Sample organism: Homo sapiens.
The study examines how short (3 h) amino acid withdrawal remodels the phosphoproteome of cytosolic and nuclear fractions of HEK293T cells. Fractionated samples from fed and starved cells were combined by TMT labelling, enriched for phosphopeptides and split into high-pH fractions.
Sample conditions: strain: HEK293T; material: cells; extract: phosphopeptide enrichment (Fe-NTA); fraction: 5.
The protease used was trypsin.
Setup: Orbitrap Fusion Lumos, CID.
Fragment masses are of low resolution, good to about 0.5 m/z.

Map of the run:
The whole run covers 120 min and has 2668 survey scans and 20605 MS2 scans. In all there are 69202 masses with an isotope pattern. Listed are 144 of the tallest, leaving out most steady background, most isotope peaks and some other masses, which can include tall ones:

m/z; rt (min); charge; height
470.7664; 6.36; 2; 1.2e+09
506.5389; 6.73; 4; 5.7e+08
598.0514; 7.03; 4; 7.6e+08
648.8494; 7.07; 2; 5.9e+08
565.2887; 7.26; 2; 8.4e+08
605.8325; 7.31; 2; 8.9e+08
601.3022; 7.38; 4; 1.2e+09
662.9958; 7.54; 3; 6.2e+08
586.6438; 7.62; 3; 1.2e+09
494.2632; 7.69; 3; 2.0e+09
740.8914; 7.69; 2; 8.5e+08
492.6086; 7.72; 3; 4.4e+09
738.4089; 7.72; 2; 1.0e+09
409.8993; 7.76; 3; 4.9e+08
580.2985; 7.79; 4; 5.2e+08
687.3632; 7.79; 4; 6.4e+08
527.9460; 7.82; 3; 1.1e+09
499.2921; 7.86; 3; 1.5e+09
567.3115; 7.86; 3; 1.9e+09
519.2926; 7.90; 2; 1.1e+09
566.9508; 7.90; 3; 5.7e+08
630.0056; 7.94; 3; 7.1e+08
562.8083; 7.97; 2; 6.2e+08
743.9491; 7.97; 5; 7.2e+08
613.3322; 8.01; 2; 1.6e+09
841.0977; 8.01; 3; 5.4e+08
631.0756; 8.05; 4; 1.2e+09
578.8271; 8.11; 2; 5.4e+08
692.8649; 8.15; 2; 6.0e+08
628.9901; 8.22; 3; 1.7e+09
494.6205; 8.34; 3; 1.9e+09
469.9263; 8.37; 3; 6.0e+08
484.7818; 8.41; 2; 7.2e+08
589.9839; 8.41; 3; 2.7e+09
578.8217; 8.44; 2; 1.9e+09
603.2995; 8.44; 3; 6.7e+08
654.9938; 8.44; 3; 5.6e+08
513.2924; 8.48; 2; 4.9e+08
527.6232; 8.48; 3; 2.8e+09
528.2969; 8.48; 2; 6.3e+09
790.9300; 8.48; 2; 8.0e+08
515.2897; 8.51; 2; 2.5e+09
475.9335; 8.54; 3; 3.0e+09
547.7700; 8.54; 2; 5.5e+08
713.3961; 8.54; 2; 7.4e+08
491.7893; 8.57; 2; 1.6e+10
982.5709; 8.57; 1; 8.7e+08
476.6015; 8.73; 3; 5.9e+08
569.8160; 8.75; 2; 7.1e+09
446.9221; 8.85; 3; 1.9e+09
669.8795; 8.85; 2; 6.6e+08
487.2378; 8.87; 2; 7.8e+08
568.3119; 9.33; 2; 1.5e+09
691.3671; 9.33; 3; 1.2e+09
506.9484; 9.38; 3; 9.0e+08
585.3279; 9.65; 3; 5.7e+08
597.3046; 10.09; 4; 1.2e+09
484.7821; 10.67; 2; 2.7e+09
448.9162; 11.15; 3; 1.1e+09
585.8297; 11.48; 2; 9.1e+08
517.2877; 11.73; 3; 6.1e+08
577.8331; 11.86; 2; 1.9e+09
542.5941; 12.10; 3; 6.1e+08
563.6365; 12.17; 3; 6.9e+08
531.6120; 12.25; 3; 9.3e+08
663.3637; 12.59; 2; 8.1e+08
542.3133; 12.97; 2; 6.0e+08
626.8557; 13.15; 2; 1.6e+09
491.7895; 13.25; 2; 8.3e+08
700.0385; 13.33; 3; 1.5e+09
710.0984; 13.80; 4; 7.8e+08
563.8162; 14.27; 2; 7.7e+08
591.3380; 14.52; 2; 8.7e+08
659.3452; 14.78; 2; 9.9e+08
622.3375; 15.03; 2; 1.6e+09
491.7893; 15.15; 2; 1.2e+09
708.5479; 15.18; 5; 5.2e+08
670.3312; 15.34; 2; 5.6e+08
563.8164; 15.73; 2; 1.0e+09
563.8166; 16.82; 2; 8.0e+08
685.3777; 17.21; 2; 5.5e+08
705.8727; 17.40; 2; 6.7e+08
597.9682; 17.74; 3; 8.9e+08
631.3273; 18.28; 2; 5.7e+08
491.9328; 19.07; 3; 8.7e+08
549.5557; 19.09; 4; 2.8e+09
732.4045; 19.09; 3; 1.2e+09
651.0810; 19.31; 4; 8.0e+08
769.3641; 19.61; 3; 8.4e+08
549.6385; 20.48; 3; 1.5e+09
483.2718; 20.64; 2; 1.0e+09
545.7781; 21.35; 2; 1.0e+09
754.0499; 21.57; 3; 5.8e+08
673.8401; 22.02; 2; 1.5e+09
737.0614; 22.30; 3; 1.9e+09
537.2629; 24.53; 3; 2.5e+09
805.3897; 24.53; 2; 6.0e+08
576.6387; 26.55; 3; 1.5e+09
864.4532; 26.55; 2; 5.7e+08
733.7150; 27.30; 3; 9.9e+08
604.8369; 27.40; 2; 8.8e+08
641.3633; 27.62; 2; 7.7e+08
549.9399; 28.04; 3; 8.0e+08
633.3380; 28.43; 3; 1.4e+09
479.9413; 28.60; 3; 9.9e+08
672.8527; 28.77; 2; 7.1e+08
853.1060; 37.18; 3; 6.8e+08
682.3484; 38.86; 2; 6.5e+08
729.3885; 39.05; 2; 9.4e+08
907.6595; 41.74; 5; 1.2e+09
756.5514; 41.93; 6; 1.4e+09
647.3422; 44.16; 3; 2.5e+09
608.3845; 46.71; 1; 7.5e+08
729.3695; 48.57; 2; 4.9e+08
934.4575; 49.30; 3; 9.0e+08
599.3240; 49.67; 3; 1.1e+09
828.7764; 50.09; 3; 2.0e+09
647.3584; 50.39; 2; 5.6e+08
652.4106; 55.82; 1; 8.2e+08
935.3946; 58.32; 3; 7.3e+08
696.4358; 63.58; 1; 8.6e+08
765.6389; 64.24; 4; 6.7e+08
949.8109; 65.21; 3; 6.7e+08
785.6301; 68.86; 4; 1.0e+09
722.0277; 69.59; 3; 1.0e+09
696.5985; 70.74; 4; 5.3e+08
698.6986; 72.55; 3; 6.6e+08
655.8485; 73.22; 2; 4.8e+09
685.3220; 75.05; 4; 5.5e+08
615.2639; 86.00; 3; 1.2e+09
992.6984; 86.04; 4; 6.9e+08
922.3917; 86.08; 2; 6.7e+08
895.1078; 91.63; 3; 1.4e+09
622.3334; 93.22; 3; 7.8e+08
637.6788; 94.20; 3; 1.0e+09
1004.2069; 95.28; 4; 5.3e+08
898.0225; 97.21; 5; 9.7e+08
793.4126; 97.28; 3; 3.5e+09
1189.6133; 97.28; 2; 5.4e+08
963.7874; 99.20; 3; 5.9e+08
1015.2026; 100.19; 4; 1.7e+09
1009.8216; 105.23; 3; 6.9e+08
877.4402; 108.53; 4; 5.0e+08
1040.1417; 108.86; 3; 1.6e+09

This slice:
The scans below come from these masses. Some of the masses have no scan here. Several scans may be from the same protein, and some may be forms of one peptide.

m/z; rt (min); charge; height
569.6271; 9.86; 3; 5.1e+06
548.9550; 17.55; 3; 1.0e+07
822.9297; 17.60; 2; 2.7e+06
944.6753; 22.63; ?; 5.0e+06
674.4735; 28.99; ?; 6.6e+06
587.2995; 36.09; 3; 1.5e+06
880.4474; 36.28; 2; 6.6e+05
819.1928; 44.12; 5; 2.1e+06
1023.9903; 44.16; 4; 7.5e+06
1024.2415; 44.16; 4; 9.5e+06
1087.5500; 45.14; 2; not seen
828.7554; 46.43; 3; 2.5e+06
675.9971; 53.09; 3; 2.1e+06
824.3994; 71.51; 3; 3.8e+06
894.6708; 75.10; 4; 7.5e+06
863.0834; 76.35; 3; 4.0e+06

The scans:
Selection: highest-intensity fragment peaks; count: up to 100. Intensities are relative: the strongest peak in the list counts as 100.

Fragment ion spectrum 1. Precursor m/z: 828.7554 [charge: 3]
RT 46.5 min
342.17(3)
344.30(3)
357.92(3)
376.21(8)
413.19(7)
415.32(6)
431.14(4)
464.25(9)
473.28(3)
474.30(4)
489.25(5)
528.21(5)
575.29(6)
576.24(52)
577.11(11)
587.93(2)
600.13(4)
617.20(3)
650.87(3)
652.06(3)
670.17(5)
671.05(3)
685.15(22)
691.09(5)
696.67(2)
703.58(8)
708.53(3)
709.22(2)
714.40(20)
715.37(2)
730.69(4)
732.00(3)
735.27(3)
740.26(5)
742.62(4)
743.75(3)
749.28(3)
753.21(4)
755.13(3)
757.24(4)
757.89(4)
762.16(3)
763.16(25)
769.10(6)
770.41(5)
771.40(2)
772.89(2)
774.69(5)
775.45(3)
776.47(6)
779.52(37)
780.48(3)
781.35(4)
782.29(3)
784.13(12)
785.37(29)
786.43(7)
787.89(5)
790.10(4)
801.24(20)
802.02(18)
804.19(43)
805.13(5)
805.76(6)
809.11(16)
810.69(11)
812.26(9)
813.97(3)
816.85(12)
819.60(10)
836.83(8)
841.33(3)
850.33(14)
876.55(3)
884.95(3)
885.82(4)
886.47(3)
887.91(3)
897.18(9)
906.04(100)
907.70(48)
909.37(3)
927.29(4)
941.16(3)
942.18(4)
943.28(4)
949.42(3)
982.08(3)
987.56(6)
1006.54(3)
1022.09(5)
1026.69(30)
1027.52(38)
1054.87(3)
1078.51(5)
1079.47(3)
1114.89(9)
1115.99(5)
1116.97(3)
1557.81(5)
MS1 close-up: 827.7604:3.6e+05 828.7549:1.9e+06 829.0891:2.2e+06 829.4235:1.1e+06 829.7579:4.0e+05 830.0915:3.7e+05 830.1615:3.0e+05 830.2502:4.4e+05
Fragment ions: 344.30 -> b1 | 376.21 -> y1 | 415.32 -> b5-H3PO4²⁺ | 464.25 -> b5²⁺ or b6-H3PO4²⁺ | 576.24 -> b3-H3PO4 | 577.11 -> b3-H3PO4+i | 650.87 -> b10-H3PO4²⁺ | 714.40 -> y4 | 715.37 -> y4+i | 779.52 -> y13²⁺ | 784.13 -> b12-H2O²⁺ | 785.37 -> y5 | 786.43 -> y5+i | 801.24 -> b13-H3PO4²⁺ | 836.83 -> b14-H3PO4²⁺ | 850.33 -> b13²⁺ | 897.18 -> y15-H2O²⁺ | 906.04 -> y15²⁺ | 909.37 -> b5-H2O | 927.29 -> b5 | 949.42 -> b16-H3PO4²⁺ | 987.56 -> y7 | 1022.09 -> y17-H3PO4²⁺ | 1557.81 -> y13
Peptide candidates:
#1 (+229.16)-NYS(+79.97)PRPESGTVSDAPQLK(+229.16) (confidence 0.99)

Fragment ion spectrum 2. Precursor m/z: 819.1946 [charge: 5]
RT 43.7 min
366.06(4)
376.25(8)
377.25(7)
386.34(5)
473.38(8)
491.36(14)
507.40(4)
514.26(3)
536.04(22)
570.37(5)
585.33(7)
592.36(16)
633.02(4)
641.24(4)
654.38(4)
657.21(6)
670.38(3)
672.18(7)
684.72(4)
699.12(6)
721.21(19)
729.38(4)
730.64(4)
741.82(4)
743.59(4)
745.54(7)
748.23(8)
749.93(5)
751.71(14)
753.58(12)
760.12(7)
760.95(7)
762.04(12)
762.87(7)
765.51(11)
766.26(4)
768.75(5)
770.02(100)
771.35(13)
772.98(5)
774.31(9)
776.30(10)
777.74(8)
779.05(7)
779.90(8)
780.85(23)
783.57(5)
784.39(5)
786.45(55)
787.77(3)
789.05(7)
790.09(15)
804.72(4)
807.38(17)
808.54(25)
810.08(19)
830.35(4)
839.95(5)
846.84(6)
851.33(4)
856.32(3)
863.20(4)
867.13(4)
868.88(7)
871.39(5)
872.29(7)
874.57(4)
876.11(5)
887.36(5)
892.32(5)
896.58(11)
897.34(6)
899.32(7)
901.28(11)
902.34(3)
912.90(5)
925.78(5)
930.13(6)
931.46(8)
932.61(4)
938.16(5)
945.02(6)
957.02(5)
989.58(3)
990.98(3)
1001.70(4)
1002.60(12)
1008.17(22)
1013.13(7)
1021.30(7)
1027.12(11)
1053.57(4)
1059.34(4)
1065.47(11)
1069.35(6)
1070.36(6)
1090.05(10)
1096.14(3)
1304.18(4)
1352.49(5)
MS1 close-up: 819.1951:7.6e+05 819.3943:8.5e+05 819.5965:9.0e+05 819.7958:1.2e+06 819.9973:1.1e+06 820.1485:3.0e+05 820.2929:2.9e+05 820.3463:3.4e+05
Fragment ions: 376.25 -> y1 | 491.36 -> y2 | 514.26 -> b3 | 536.04 -> b9²⁺ | 585.33 -> b4 | 592.36 -> y3 | 654.38 -> b5-H2O | 721.21 -> y4 | 762.04 -> b15²⁺ | 771.35 -> b6 | 1008.17 -> y26³⁺ | 1065.47 -> y28³⁺
Peptide candidates:
#1 (+229.16)-NAVASVQNGPGGGPSSSSIGSASK(+229.16)SDESS(+79.97)TEETDK(+229.16) (confidence 0.20)
#2 (+229.16)-NAVASVQNGPGGGPSSSSIGSASK(+229.16)SDES(+79.97)STEETDK(+229.16) (confidence 0.15)
#3 (+229.16)-NAVASVQNGPGGGPSSSSIGSASK(+229.16)S(+79.97)DESSTEETDK(+229.16) (confidence 0.10)
#4 (+229.16)-NAVASVQNGPGGGPSSSSIGSASK(+229.16)SDESST(+79.97)EETDK(+229.16) (confidence 0.10)

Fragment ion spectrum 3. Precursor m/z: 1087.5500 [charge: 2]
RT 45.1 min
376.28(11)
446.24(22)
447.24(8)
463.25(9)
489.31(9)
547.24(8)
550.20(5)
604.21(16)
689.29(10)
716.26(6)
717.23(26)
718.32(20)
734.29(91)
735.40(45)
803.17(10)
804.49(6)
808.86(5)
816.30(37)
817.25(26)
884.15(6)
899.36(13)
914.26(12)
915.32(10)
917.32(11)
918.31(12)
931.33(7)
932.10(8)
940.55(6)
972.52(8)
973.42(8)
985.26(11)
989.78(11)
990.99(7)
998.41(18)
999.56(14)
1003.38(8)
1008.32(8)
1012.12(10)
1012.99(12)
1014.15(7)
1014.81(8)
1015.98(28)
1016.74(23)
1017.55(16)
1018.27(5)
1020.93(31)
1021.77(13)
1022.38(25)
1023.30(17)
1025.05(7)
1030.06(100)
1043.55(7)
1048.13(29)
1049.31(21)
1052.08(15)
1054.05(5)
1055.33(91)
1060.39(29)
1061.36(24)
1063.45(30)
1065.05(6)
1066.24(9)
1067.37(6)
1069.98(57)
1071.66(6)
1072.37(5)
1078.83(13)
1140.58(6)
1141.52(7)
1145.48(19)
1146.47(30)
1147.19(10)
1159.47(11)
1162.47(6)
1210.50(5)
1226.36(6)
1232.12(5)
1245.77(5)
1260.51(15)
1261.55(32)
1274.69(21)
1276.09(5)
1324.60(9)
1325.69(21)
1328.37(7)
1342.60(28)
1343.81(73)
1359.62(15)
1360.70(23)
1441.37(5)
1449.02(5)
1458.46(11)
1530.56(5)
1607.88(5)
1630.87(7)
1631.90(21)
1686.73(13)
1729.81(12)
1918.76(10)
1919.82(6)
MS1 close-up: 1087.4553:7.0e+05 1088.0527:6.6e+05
Fragment ions: 376.28 -> y1 | 446.24 -> b2 or y2-NH3 | 463.25 -> y2 | 547.24 -> b3 | 550.20 -> y3 | 604.21 -> b4 | 689.29 -> a5 | 716.26 -> y5-H2O | 717.23 -> b5 | 734.29 -> y5 | 735.40 -> y5+i | 803.17 -> y6-H3PO4 | 816.30 -> b6 | 884.15 -> y6-NH3 | 899.36 -> b7-H2O | 917.32 -> b7 | 931.33 -> y7-H3PO4 | 998.41 -> b8-H2O | 999.56 -> b8-H2O+i | 1060.39 -> y8-H3PO4 | 1061.36 -> y8-H3PO4+i | 1140.58 -> y8-H2O | 1141.52 -> y8-NH3 | 1145.48 -> b9 | 1159.47 -> y9-H3PO4 | 1260.51 -> y10-H3PO4 | 1342.60 -> b11-H3PO4 | 1359.62 -> y11-H3PO4 | 1630.87 -> y14-H3PO4
Peptide candidates:
#1 (+229.16)-TDTGIVTVEQS(+79.97)PSSSK(+229.16) (confidence 0.95)

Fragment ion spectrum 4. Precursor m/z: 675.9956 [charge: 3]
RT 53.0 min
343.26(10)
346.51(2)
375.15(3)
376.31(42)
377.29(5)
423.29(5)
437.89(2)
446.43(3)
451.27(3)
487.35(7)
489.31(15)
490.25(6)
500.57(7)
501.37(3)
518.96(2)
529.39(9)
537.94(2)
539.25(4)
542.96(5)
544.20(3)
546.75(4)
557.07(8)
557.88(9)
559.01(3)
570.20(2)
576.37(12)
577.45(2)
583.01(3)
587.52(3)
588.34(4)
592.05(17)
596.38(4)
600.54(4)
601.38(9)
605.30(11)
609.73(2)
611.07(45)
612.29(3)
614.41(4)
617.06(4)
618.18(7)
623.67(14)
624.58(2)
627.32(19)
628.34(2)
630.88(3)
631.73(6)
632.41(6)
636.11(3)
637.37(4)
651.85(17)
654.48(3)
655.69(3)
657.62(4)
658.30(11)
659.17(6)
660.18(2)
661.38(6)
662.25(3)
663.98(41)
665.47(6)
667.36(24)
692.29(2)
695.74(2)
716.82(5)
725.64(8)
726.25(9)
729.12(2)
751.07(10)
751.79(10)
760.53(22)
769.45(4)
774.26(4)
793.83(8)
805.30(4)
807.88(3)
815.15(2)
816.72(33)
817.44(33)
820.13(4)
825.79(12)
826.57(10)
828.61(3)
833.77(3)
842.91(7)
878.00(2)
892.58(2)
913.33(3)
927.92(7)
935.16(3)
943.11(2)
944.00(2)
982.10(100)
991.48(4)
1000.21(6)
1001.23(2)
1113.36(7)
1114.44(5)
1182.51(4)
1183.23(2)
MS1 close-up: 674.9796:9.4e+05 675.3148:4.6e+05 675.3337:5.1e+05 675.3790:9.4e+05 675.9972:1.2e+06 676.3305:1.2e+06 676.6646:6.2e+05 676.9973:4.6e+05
Fragment ions: 376.31 -> y1 | 377.29 -> y1+i | 489.31 -> y2 | 490.25 -> y2+i | 576.37 -> y3 | 577.45 -> y3+i | 588.34 -> b4-H3PO4 | 592.05 -> b9-H2O²⁺ | 658.30 -> a4 | 726.25 -> b11²⁺ | 760.53 -> b12-H2O²⁺ | 816.72 -> b13-H2O²⁺ | 825.79 -> b13²⁺
Peptide candidates:
#1 (+229.16)-SSS(+79.97)DEQGLSYSSLK(+229.16) (confidence 0.40)
#2 (+229.16)-SS(+79.97)SDEQGLSYSSLK(+229.16) (confidence 0.35)
#3 (+229.16)-S(+79.97)SSDEQGLSYSSLK(+229.16) (confidence 0.20)

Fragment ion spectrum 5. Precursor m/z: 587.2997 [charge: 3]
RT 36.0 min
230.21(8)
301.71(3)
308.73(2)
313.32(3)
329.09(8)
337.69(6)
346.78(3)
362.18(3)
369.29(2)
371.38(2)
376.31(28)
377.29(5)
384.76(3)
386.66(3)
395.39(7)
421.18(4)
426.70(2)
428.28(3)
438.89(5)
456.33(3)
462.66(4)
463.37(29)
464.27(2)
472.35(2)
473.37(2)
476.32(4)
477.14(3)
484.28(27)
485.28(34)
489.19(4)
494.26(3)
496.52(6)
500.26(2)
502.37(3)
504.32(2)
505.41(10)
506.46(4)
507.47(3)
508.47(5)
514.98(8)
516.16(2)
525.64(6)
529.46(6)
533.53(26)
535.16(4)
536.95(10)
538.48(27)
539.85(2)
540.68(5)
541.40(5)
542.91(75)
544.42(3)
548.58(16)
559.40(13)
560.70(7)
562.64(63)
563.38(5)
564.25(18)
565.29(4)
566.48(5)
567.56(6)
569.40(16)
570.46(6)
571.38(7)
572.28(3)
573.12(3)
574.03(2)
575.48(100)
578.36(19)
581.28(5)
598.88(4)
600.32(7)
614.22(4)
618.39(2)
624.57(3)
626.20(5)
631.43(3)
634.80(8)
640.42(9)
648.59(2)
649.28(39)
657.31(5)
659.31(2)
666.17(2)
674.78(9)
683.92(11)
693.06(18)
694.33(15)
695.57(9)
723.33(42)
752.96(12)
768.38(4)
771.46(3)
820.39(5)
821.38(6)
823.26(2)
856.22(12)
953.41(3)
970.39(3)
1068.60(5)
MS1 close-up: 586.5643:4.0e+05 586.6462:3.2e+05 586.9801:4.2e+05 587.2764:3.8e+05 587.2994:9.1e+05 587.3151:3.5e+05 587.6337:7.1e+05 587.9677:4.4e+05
Fragment ions: 376.31 -> y1 | 377.29 -> y1+i | 456.33 -> b2 | 463.37 -> y2 | 464.27 -> y2+i | 564.25 -> y3 | 565.29 -> y3+i | 571.38 -> b3 | 572.28 -> b3+i | 640.42 -> b4-H3PO4 or b9-H2O²⁺ | 649.28 -> b9²⁺ | 683.92 -> b10-H2O²⁺ | 693.06 -> b10²⁺ | 953.41 -> b6 | 1068.60 -> b7
Peptide candidates:
#1 (+229.16)-LLDS(+79.97)QSDQTSK(+229.16) (confidence 0.80)
#2 (+229.16)-LLDSQS(+79.97)DQTSK(+229.16) (confidence 0.15)

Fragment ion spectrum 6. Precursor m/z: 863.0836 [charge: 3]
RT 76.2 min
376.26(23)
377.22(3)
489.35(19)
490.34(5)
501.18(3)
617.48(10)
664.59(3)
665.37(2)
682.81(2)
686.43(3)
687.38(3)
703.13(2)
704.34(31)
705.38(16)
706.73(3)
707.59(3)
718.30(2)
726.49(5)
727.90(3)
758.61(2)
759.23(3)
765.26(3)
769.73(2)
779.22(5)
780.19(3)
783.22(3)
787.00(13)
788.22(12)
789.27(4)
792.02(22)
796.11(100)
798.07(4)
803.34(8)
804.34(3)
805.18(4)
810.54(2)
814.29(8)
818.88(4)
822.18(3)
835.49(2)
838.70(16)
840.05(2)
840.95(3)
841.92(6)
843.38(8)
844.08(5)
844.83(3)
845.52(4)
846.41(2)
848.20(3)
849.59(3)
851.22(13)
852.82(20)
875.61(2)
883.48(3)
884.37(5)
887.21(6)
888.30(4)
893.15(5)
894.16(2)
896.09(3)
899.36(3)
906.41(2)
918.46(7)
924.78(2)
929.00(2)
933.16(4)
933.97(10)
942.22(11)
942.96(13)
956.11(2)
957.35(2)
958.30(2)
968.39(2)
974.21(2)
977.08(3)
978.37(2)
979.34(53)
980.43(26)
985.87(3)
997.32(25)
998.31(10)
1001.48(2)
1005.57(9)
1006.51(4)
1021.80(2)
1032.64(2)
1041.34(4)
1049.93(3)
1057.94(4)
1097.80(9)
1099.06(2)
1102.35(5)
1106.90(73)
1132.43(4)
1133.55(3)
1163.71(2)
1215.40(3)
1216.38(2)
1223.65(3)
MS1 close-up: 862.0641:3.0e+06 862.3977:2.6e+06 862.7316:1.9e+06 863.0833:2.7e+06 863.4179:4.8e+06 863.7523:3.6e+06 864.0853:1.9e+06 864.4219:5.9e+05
Fragment ions: 376.26 -> y1 | 377.22 -> y1+i | 489.35 -> y2 | 490.34 -> y2+i | 617.48 -> y3 | 704.34 -> y4 | 705.38 -> y4+i | 792.02 -> b12²⁺ | 796.11 -> y12²⁺ | 852.82 -> y13²⁺ | 884.37 -> b6 | 918.46 -> y6 | 942.22 -> b15²⁺ | 979.34 -> b7-H2O | 980.43 -> b7-H2O+i | 997.32 -> b7 | 998.31 -> b7+i | 1005.57 -> y7 | 1006.51 -> y7+i | 1097.80 -> b18-H2O²⁺ | 1106.90 -> b18²⁺ | 1223.65 -> b9
Peptide candidates:
#1 (+229.16)-SDS(+79.97)PTSLPENNMSDVSQLK(+229.16) (confidence 0.85)
#2 (+229.16)-S(+79.97)DSPTSLPENNMSDVSQLK(+229.16) (confidence 0.05)

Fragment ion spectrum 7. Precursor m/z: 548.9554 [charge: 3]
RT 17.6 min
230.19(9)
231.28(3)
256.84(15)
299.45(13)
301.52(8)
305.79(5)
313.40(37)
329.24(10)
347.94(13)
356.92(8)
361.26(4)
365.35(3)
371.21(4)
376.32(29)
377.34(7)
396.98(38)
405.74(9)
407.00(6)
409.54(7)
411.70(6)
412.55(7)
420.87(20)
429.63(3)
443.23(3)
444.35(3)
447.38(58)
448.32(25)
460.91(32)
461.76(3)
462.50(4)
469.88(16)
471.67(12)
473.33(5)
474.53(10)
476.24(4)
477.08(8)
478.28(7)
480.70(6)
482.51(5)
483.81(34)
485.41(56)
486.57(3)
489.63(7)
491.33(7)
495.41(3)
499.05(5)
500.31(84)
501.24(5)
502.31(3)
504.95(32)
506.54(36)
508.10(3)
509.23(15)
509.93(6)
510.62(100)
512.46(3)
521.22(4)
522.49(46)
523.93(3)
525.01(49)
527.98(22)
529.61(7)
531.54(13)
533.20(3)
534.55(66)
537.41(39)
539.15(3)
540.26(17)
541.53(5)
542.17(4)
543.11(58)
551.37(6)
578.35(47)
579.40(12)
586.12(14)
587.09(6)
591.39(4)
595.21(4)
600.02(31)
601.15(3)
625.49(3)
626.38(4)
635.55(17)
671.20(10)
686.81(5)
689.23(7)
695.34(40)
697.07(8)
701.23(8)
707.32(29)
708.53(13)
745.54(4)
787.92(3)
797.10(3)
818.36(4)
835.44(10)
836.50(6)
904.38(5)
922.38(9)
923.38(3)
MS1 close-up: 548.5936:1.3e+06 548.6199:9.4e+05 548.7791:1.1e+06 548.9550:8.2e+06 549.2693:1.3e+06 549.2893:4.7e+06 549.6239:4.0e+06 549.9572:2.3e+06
Fragment ions: 256.84 -> b3-H3PO4²⁺ | 313.40 -> b4-H3PO4²⁺ | 356.92 -> b5-H3PO4²⁺ | 376.32 -> y1 | 377.34 -> y1+i | 405.74 -> b5²⁺ | 420.87 -> b6-H3PO4²⁺ | 443.23 -> b2 | 447.38 -> y2 | 460.91 -> b6-H2O²⁺ | 469.88 -> b6²⁺ | 485.41 -> b7-H3PO4²⁺ | 534.55 -> b7²⁺ | 543.11 -> precursor-H2O³⁺ | 578.35 -> y3 | 579.40 -> y3+i | 600.02 -> b8²⁺ | 625.49 -> b4-H3PO4 | 635.55 -> b9²⁺ | 707.32 -> y4 | 835.44 -> y5 | 836.50 -> y5+i | 922.38 -> y6 | 923.38 -> y6+i
Peptide candidates:
#1 (+229.16)-RGS(+79.97)LSQEMAK(+229.16) (confidence 0.95)

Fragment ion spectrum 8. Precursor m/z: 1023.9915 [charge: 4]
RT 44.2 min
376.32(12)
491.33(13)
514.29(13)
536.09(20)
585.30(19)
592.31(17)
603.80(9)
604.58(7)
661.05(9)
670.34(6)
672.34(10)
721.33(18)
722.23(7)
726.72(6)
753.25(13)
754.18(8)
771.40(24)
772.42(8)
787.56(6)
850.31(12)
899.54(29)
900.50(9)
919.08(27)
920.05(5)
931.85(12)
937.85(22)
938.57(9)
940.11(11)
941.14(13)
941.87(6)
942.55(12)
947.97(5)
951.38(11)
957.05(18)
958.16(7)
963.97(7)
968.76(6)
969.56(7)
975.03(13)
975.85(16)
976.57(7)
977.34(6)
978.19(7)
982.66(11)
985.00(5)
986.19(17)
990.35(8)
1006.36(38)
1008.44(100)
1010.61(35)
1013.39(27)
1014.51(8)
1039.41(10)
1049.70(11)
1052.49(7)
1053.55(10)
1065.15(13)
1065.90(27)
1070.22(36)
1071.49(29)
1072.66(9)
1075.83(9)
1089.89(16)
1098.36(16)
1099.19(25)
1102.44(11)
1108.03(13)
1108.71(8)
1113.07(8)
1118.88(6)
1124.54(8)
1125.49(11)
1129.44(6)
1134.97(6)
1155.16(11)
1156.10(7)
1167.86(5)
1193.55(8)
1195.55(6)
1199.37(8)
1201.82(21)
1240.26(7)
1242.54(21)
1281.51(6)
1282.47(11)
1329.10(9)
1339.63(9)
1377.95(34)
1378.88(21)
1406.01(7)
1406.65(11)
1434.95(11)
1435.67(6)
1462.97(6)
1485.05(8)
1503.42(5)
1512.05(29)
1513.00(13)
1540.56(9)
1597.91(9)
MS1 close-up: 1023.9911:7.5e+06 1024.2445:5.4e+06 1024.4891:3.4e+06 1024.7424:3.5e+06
Fragment ions: 376.32 -> y1 | 491.33 -> y2 | 514.29 -> b3 | 585.30 -> b4 | 592.31 -> y3 | 672.34 -> b5 | 721.33 -> y4 | 722.23 -> y4+i | 771.40 -> b6 | 772.42 -> b6+i | 850.31 -> y5 | 899.54 -> b7 | 900.50 -> b7+i | 951.38 -> y6 | 957.05 -> y24³⁺ | 1008.44 -> y26³⁺ | 1014.51 -> b8 | 1049.70 -> y16-H3PO4²⁺ | 1052.49 -> b21-H2O²⁺ | 1053.55 -> b9-H2O | 1070.22 -> y15²⁺ | 1071.49 -> b9 | 1072.66 -> b9+i | 1125.49 -> y8 | 1155.16 -> y17²⁺ | 1242.54 -> y19²⁺ | 1282.47 -> b12 | 1329.10 -> y21²⁺ | 1339.63 -> b13 | 1377.95 -> y22²⁺ | 1406.01 -> y23²⁺ | 1434.95 -> y24²⁺ | 1435.67 -> b27-H3PO4²⁺ | 1597.91 -> y28²⁺
Peptide candidates:
#1 (+229.16)-NAVASVQN(+0.98)GPGGGPSSSSIGS(+79.97)ASK(+229.16)SDESSTEETDK(+229.16) (confidence 0.35)
#2 (+229.16)-NAVASVQNGPGGGPSSSSIGSASK(+229.16)S(+79.97)DESSTEETDK(+229.16) selected as M+1 (confidence 0.15)
#3 (+229.16)-NAVASVQNGPGGGPSSSSIGSAS(+79.97)K(+229.16)SDESSTEETDK(+229.16) selected as M+1 (confidence 0.15)
#4 (+229.16)-NAVASVQNGPGGGPSSSSIGS(+79.97)ASK(+229.16)SDESSTEETDK(+229.16) selected as M+1 (confidence 0.10)

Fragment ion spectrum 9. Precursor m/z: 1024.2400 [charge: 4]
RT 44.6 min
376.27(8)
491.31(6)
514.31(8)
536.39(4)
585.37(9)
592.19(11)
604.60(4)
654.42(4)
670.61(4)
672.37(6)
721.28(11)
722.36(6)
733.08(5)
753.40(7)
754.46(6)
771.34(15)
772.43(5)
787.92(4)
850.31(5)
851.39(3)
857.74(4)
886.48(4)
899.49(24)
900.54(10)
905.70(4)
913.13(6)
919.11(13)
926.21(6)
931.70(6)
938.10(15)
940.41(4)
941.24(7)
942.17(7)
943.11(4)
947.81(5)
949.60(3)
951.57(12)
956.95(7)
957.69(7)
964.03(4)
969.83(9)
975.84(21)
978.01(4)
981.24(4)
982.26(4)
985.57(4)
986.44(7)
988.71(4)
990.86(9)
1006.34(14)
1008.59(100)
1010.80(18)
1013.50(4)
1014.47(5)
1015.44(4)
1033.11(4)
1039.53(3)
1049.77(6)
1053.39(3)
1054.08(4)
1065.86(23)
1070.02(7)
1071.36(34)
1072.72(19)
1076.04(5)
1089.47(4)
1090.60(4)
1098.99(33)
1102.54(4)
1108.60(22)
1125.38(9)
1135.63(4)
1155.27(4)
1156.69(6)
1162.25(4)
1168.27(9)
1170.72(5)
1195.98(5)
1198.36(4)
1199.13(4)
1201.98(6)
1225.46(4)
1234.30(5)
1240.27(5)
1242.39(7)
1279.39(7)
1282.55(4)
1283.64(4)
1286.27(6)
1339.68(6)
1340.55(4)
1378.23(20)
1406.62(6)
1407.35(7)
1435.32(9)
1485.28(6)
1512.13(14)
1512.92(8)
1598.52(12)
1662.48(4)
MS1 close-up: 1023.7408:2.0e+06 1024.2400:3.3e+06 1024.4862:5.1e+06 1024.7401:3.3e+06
Fragment ions: 376.27 -> y1 | 491.31 -> y2 | 514.31 -> b3 | 585.37 -> b4 | 592.19 -> y3 | 672.37 -> b5 | 721.28 -> y4 | 722.36 -> y4+i | 771.34 -> b6 | 772.43 -> b6+i | 850.31 -> y5 | 899.49 -> b7 | 900.54 -> b7+i | 938.10 -> y23³⁺ | 951.57 -> y6 | 975.84 -> y25³⁺ | 990.86 -> y13²⁺ | 1008.59 -> y26³⁺ | 1014.47 -> b8 | 1071.36 -> b9 | 1098.99 -> y16²⁺ | 1125.38 -> y8 | 1168.27 -> b10 | 1225.46 -> b11 | 1282.55 -> b12 | 1339.68 -> b13 | 1340.55 -> b13+i | 1512.13 -> y26²⁺
Peptide candidates:
#1 (+229.16)-NAVASVQN(+0.98)GPGGGPSSSSIGSASK(+229.16)S(+79.97)DESSTEETDK(+229.16) selected as M+1 (confidence 0.85)

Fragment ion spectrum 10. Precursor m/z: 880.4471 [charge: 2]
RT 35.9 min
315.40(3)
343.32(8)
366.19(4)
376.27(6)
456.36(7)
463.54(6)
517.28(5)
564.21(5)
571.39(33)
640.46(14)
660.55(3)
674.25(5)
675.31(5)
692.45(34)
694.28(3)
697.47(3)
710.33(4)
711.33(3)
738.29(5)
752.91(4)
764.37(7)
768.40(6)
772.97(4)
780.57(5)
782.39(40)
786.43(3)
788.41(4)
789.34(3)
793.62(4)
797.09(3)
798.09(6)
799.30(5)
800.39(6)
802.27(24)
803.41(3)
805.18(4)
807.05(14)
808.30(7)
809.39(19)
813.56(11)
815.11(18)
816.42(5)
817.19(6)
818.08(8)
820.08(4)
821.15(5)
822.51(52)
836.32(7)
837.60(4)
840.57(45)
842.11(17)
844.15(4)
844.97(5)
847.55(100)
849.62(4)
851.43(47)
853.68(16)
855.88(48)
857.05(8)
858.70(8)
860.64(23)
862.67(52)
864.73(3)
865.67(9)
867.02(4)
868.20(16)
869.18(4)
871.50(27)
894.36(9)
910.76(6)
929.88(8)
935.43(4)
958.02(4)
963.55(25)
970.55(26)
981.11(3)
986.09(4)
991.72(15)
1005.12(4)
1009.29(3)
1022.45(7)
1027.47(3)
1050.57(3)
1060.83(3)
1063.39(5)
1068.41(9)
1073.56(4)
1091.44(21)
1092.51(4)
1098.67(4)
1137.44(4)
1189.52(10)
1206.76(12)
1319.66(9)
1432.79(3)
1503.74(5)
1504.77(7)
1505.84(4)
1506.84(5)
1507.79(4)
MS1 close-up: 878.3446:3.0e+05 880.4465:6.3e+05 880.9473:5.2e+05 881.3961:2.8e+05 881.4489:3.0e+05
Fragment ions: 315.40 -> a1 | 343.32 -> b1 | 376.27 -> y1 | 456.36 -> b2 | 571.39 -> b3 | 640.46 -> b4-H3PO4 | 675.31 -> y4-NH3 | 692.45 -> y4 | 710.33 -> a4 | 738.29 -> b4 | 768.40 -> b5-H3PO4 | 871.50 -> precursor-H2O²⁺ | 894.36 -> y6 | 935.43 -> b6-H2O | 970.55 -> b7-H3PO4 | 1022.45 -> y7 | 1050.57 -> b7-H2O | 1068.41 -> b7 | 1091.44 -> y8-H3PO4 | 1092.51 -> y8-H3PO4+i | 1098.67 -> b8-H3PO4 | 1189.52 -> y8 | 1206.76 -> y9-H3PO4 | 1319.66 -> y10-H3PO4
Peptide candidates:
#1 (+229.16)-LLDS(+79.97)QSDQTSK(+229.16) (confidence 0.99)

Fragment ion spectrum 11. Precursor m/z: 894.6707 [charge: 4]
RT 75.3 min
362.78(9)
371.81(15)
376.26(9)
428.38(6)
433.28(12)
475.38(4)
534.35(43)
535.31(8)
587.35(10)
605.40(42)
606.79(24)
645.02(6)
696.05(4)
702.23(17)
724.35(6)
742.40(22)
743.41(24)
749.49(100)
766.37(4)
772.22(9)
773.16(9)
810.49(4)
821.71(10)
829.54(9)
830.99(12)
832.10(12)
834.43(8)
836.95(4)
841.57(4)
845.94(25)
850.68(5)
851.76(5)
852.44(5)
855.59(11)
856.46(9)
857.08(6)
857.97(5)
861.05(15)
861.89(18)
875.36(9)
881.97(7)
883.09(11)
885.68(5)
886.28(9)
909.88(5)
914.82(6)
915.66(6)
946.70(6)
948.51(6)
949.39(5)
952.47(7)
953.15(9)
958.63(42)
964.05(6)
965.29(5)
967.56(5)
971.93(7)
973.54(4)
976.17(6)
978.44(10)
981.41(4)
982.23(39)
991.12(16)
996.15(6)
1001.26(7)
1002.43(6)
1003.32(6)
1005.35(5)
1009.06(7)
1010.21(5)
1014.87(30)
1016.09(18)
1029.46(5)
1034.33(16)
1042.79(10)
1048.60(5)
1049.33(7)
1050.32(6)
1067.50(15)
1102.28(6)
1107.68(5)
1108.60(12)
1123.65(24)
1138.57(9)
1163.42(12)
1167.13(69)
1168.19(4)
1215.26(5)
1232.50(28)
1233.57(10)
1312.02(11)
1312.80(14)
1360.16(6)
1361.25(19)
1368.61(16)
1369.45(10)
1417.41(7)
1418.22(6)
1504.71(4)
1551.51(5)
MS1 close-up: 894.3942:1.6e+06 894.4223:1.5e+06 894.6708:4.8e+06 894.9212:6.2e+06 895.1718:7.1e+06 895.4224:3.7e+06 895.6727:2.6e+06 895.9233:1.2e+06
Fragment ions: 371.81 -> y5²⁺ | 376.26 -> y1 | 428.38 -> y6²⁺ | 433.28 -> y2 | 534.35 -> y3 | 535.31 -> y3+i | 587.35 -> b3 | 605.40 -> y4 | 606.79 -> y12³⁺ | 702.23 -> b4 | 724.35 -> y5-H2O | 742.40 -> y5 | 749.49 -> y16³⁺ | 830.99 -> b13-H3PO4²⁺ | 855.59 -> y6 | 978.44 -> b6 | 982.23 -> b22-H3PO4³⁺ | 991.12 -> b21³⁺ or y22-H2O³⁺ | 1014.87 -> b22³⁺ | 1067.50 -> b24³⁺ | 1123.65 -> y16²⁺ | 1138.57 -> b16-H3PO4²⁺ | 1163.42 -> b8 | 1215.26 -> y18-H3PO4²⁺ | 1232.50 -> b9-H3PO4 | 1233.57 -> b9-H3PO4+i | 1312.02 -> b19-H3PO4²⁺ | 1361.25 -> b19²⁺ | 1368.61 -> b20-H3PO4²⁺
Peptide candidates:
#1 (+229.16)-DEIDEFANS(+79.97)PSEDK(+229.16)EESMEIHATGK(+229.16) (confidence 0.85)
#2 (+229.16)-DEIDEFANSPS(+79.97)EDK(+229.16)EESMEIHATGK(+229.16) (confidence 0.05)

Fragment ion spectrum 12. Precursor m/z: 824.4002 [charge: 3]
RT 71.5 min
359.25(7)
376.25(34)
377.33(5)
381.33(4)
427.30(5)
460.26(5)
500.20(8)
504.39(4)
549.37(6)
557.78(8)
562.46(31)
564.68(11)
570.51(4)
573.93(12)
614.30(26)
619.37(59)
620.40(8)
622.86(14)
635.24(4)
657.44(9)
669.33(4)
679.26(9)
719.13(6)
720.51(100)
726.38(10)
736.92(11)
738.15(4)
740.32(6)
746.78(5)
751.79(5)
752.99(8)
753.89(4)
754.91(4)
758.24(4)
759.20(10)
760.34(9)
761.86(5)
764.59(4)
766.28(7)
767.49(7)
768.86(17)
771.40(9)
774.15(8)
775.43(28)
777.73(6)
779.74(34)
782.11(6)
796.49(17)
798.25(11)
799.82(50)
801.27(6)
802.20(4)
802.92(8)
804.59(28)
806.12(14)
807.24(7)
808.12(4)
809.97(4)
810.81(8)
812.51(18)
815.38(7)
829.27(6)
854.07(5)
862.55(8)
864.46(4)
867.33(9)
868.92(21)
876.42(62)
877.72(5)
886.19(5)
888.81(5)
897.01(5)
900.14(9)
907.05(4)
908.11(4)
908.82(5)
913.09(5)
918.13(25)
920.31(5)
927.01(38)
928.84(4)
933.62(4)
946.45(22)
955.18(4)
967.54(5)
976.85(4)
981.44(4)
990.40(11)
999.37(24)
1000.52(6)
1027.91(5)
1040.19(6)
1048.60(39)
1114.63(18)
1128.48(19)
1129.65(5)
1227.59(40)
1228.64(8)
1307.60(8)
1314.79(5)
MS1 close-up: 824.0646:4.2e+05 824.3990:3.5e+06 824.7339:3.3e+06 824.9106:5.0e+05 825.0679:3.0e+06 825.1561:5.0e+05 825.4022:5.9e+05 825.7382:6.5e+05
Fragment ions: 376.25 -> y1 | 377.33 -> y1+i | 562.46 -> y2 | 573.93 -> y10-H3PO4²⁺ | 619.37 -> y3 | 620.40 -> y3+i | 622.86 -> y10²⁺ | 657.44 -> b4 | 679.26 -> y11²⁺ | 720.51 -> y4 | 736.92 -> y12²⁺ | 798.25 -> b13²⁺ | 867.33 -> b15-H2O²⁺ | 876.42 -> y6 or b15²⁺ | 908.11 -> y15²⁺ | 918.13 -> b16-H2O²⁺ | 927.01 -> b16²⁺ | 933.62 -> y7 | 946.45 -> b17-H2O²⁺ | 981.44 -> b7-H2O | 990.40 -> y8 | 999.37 -> b7 or b18-H3PO4²⁺ | 1048.60 -> b18²⁺ | 1114.63 -> b8 | 1227.59 -> b9 | 1228.64 -> b9+i
Peptide candidates:
#1 (+229.16)-EPNSENVDISS(+79.97)GGGVTGWK(+229.16) (confidence 0.85)
#2 (+229.16)-EPNSENVDIS(+79.97)SGGGVTGWK(+229.16) (confidence 0.10)

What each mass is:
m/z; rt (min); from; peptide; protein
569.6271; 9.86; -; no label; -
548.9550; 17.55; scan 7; (+229.16)-RGS(+79.97)LSQEMAK(+229.16); BOD1L1
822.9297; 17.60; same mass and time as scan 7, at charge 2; (+229.16)-RGS(+79.97)LSQEMAK(+229.16); BOD1L1
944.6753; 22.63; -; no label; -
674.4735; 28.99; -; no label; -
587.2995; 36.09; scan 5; (+229.16)-LLDS(+79.97)QSDQTSK(+229.16) (site uncertain); EXO1
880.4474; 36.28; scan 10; (+229.16)-LLDS(+79.97)QSDQTSK(+229.16); EXO1
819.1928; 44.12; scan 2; (+229.16)-NAVASVQNGPGGGPSSSSIGSASK(+229.16)SDESS(+79.97)TEETDK(+229.16) (only a guess); THOC2, if the peptide is right
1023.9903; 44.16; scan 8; (+229.16)-NAVASVQN(+0.98)GPGGGPSSSSIGS(+79.97)ASK(+229.16)SDESSTEETDK(+229.16) (only a guess); THOC2, if the peptide is right
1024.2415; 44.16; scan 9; (+229.16)-NAVASVQN(+0.98)GPGGGPSSSSIGSASK(+229.16)S(+79.97)DESSTEETDK(+229.16) selected as M+1; THOC2
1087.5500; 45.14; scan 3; (+229.16)-TDTGIVTVEQS(+79.97)PSSSK(+229.16); BOD1L1
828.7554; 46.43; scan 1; (+229.16)-NYS(+79.97)PRPESGTVSDAPQLK(+229.16); EXO1
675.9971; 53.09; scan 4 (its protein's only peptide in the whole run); (+229.16)-SSS(+79.97)DEQGLSYSSLK(+229.16) (site uncertain); IL1RAP (rests on one peptide)
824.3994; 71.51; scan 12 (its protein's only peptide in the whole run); (+229.16)-EPNSENVDISS(+79.97)GGGVTGWK(+229.16) (site uncertain); RAB10 (rests on one peptide)
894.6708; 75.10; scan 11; (+229.16)-DEIDEFANS(+79.97)PSEDK(+229.16)EESMEIHATGK(+229.16) (site uncertain); CHD7
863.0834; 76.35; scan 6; (+229.16)-SDS(+79.97)PTSLPENNMSDVSQLK(+229.16) (site uncertain); EXO1

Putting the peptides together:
- Scans 1, 5, 6 and 10: 3 peptides of Exonuclease 1 (EXO1, Q9UQ84). These scans cover residues 374-391, 637-655 and 711-721 of its 846 residues.
- Scans 3 and 7: 2 peptides of Biorientation of chromosomes in cell division protein 1-like 1 (BOD1L1, Q8NFC6). These scans cover residues 1075-1084 and 2895-2910 of its 3051 residues.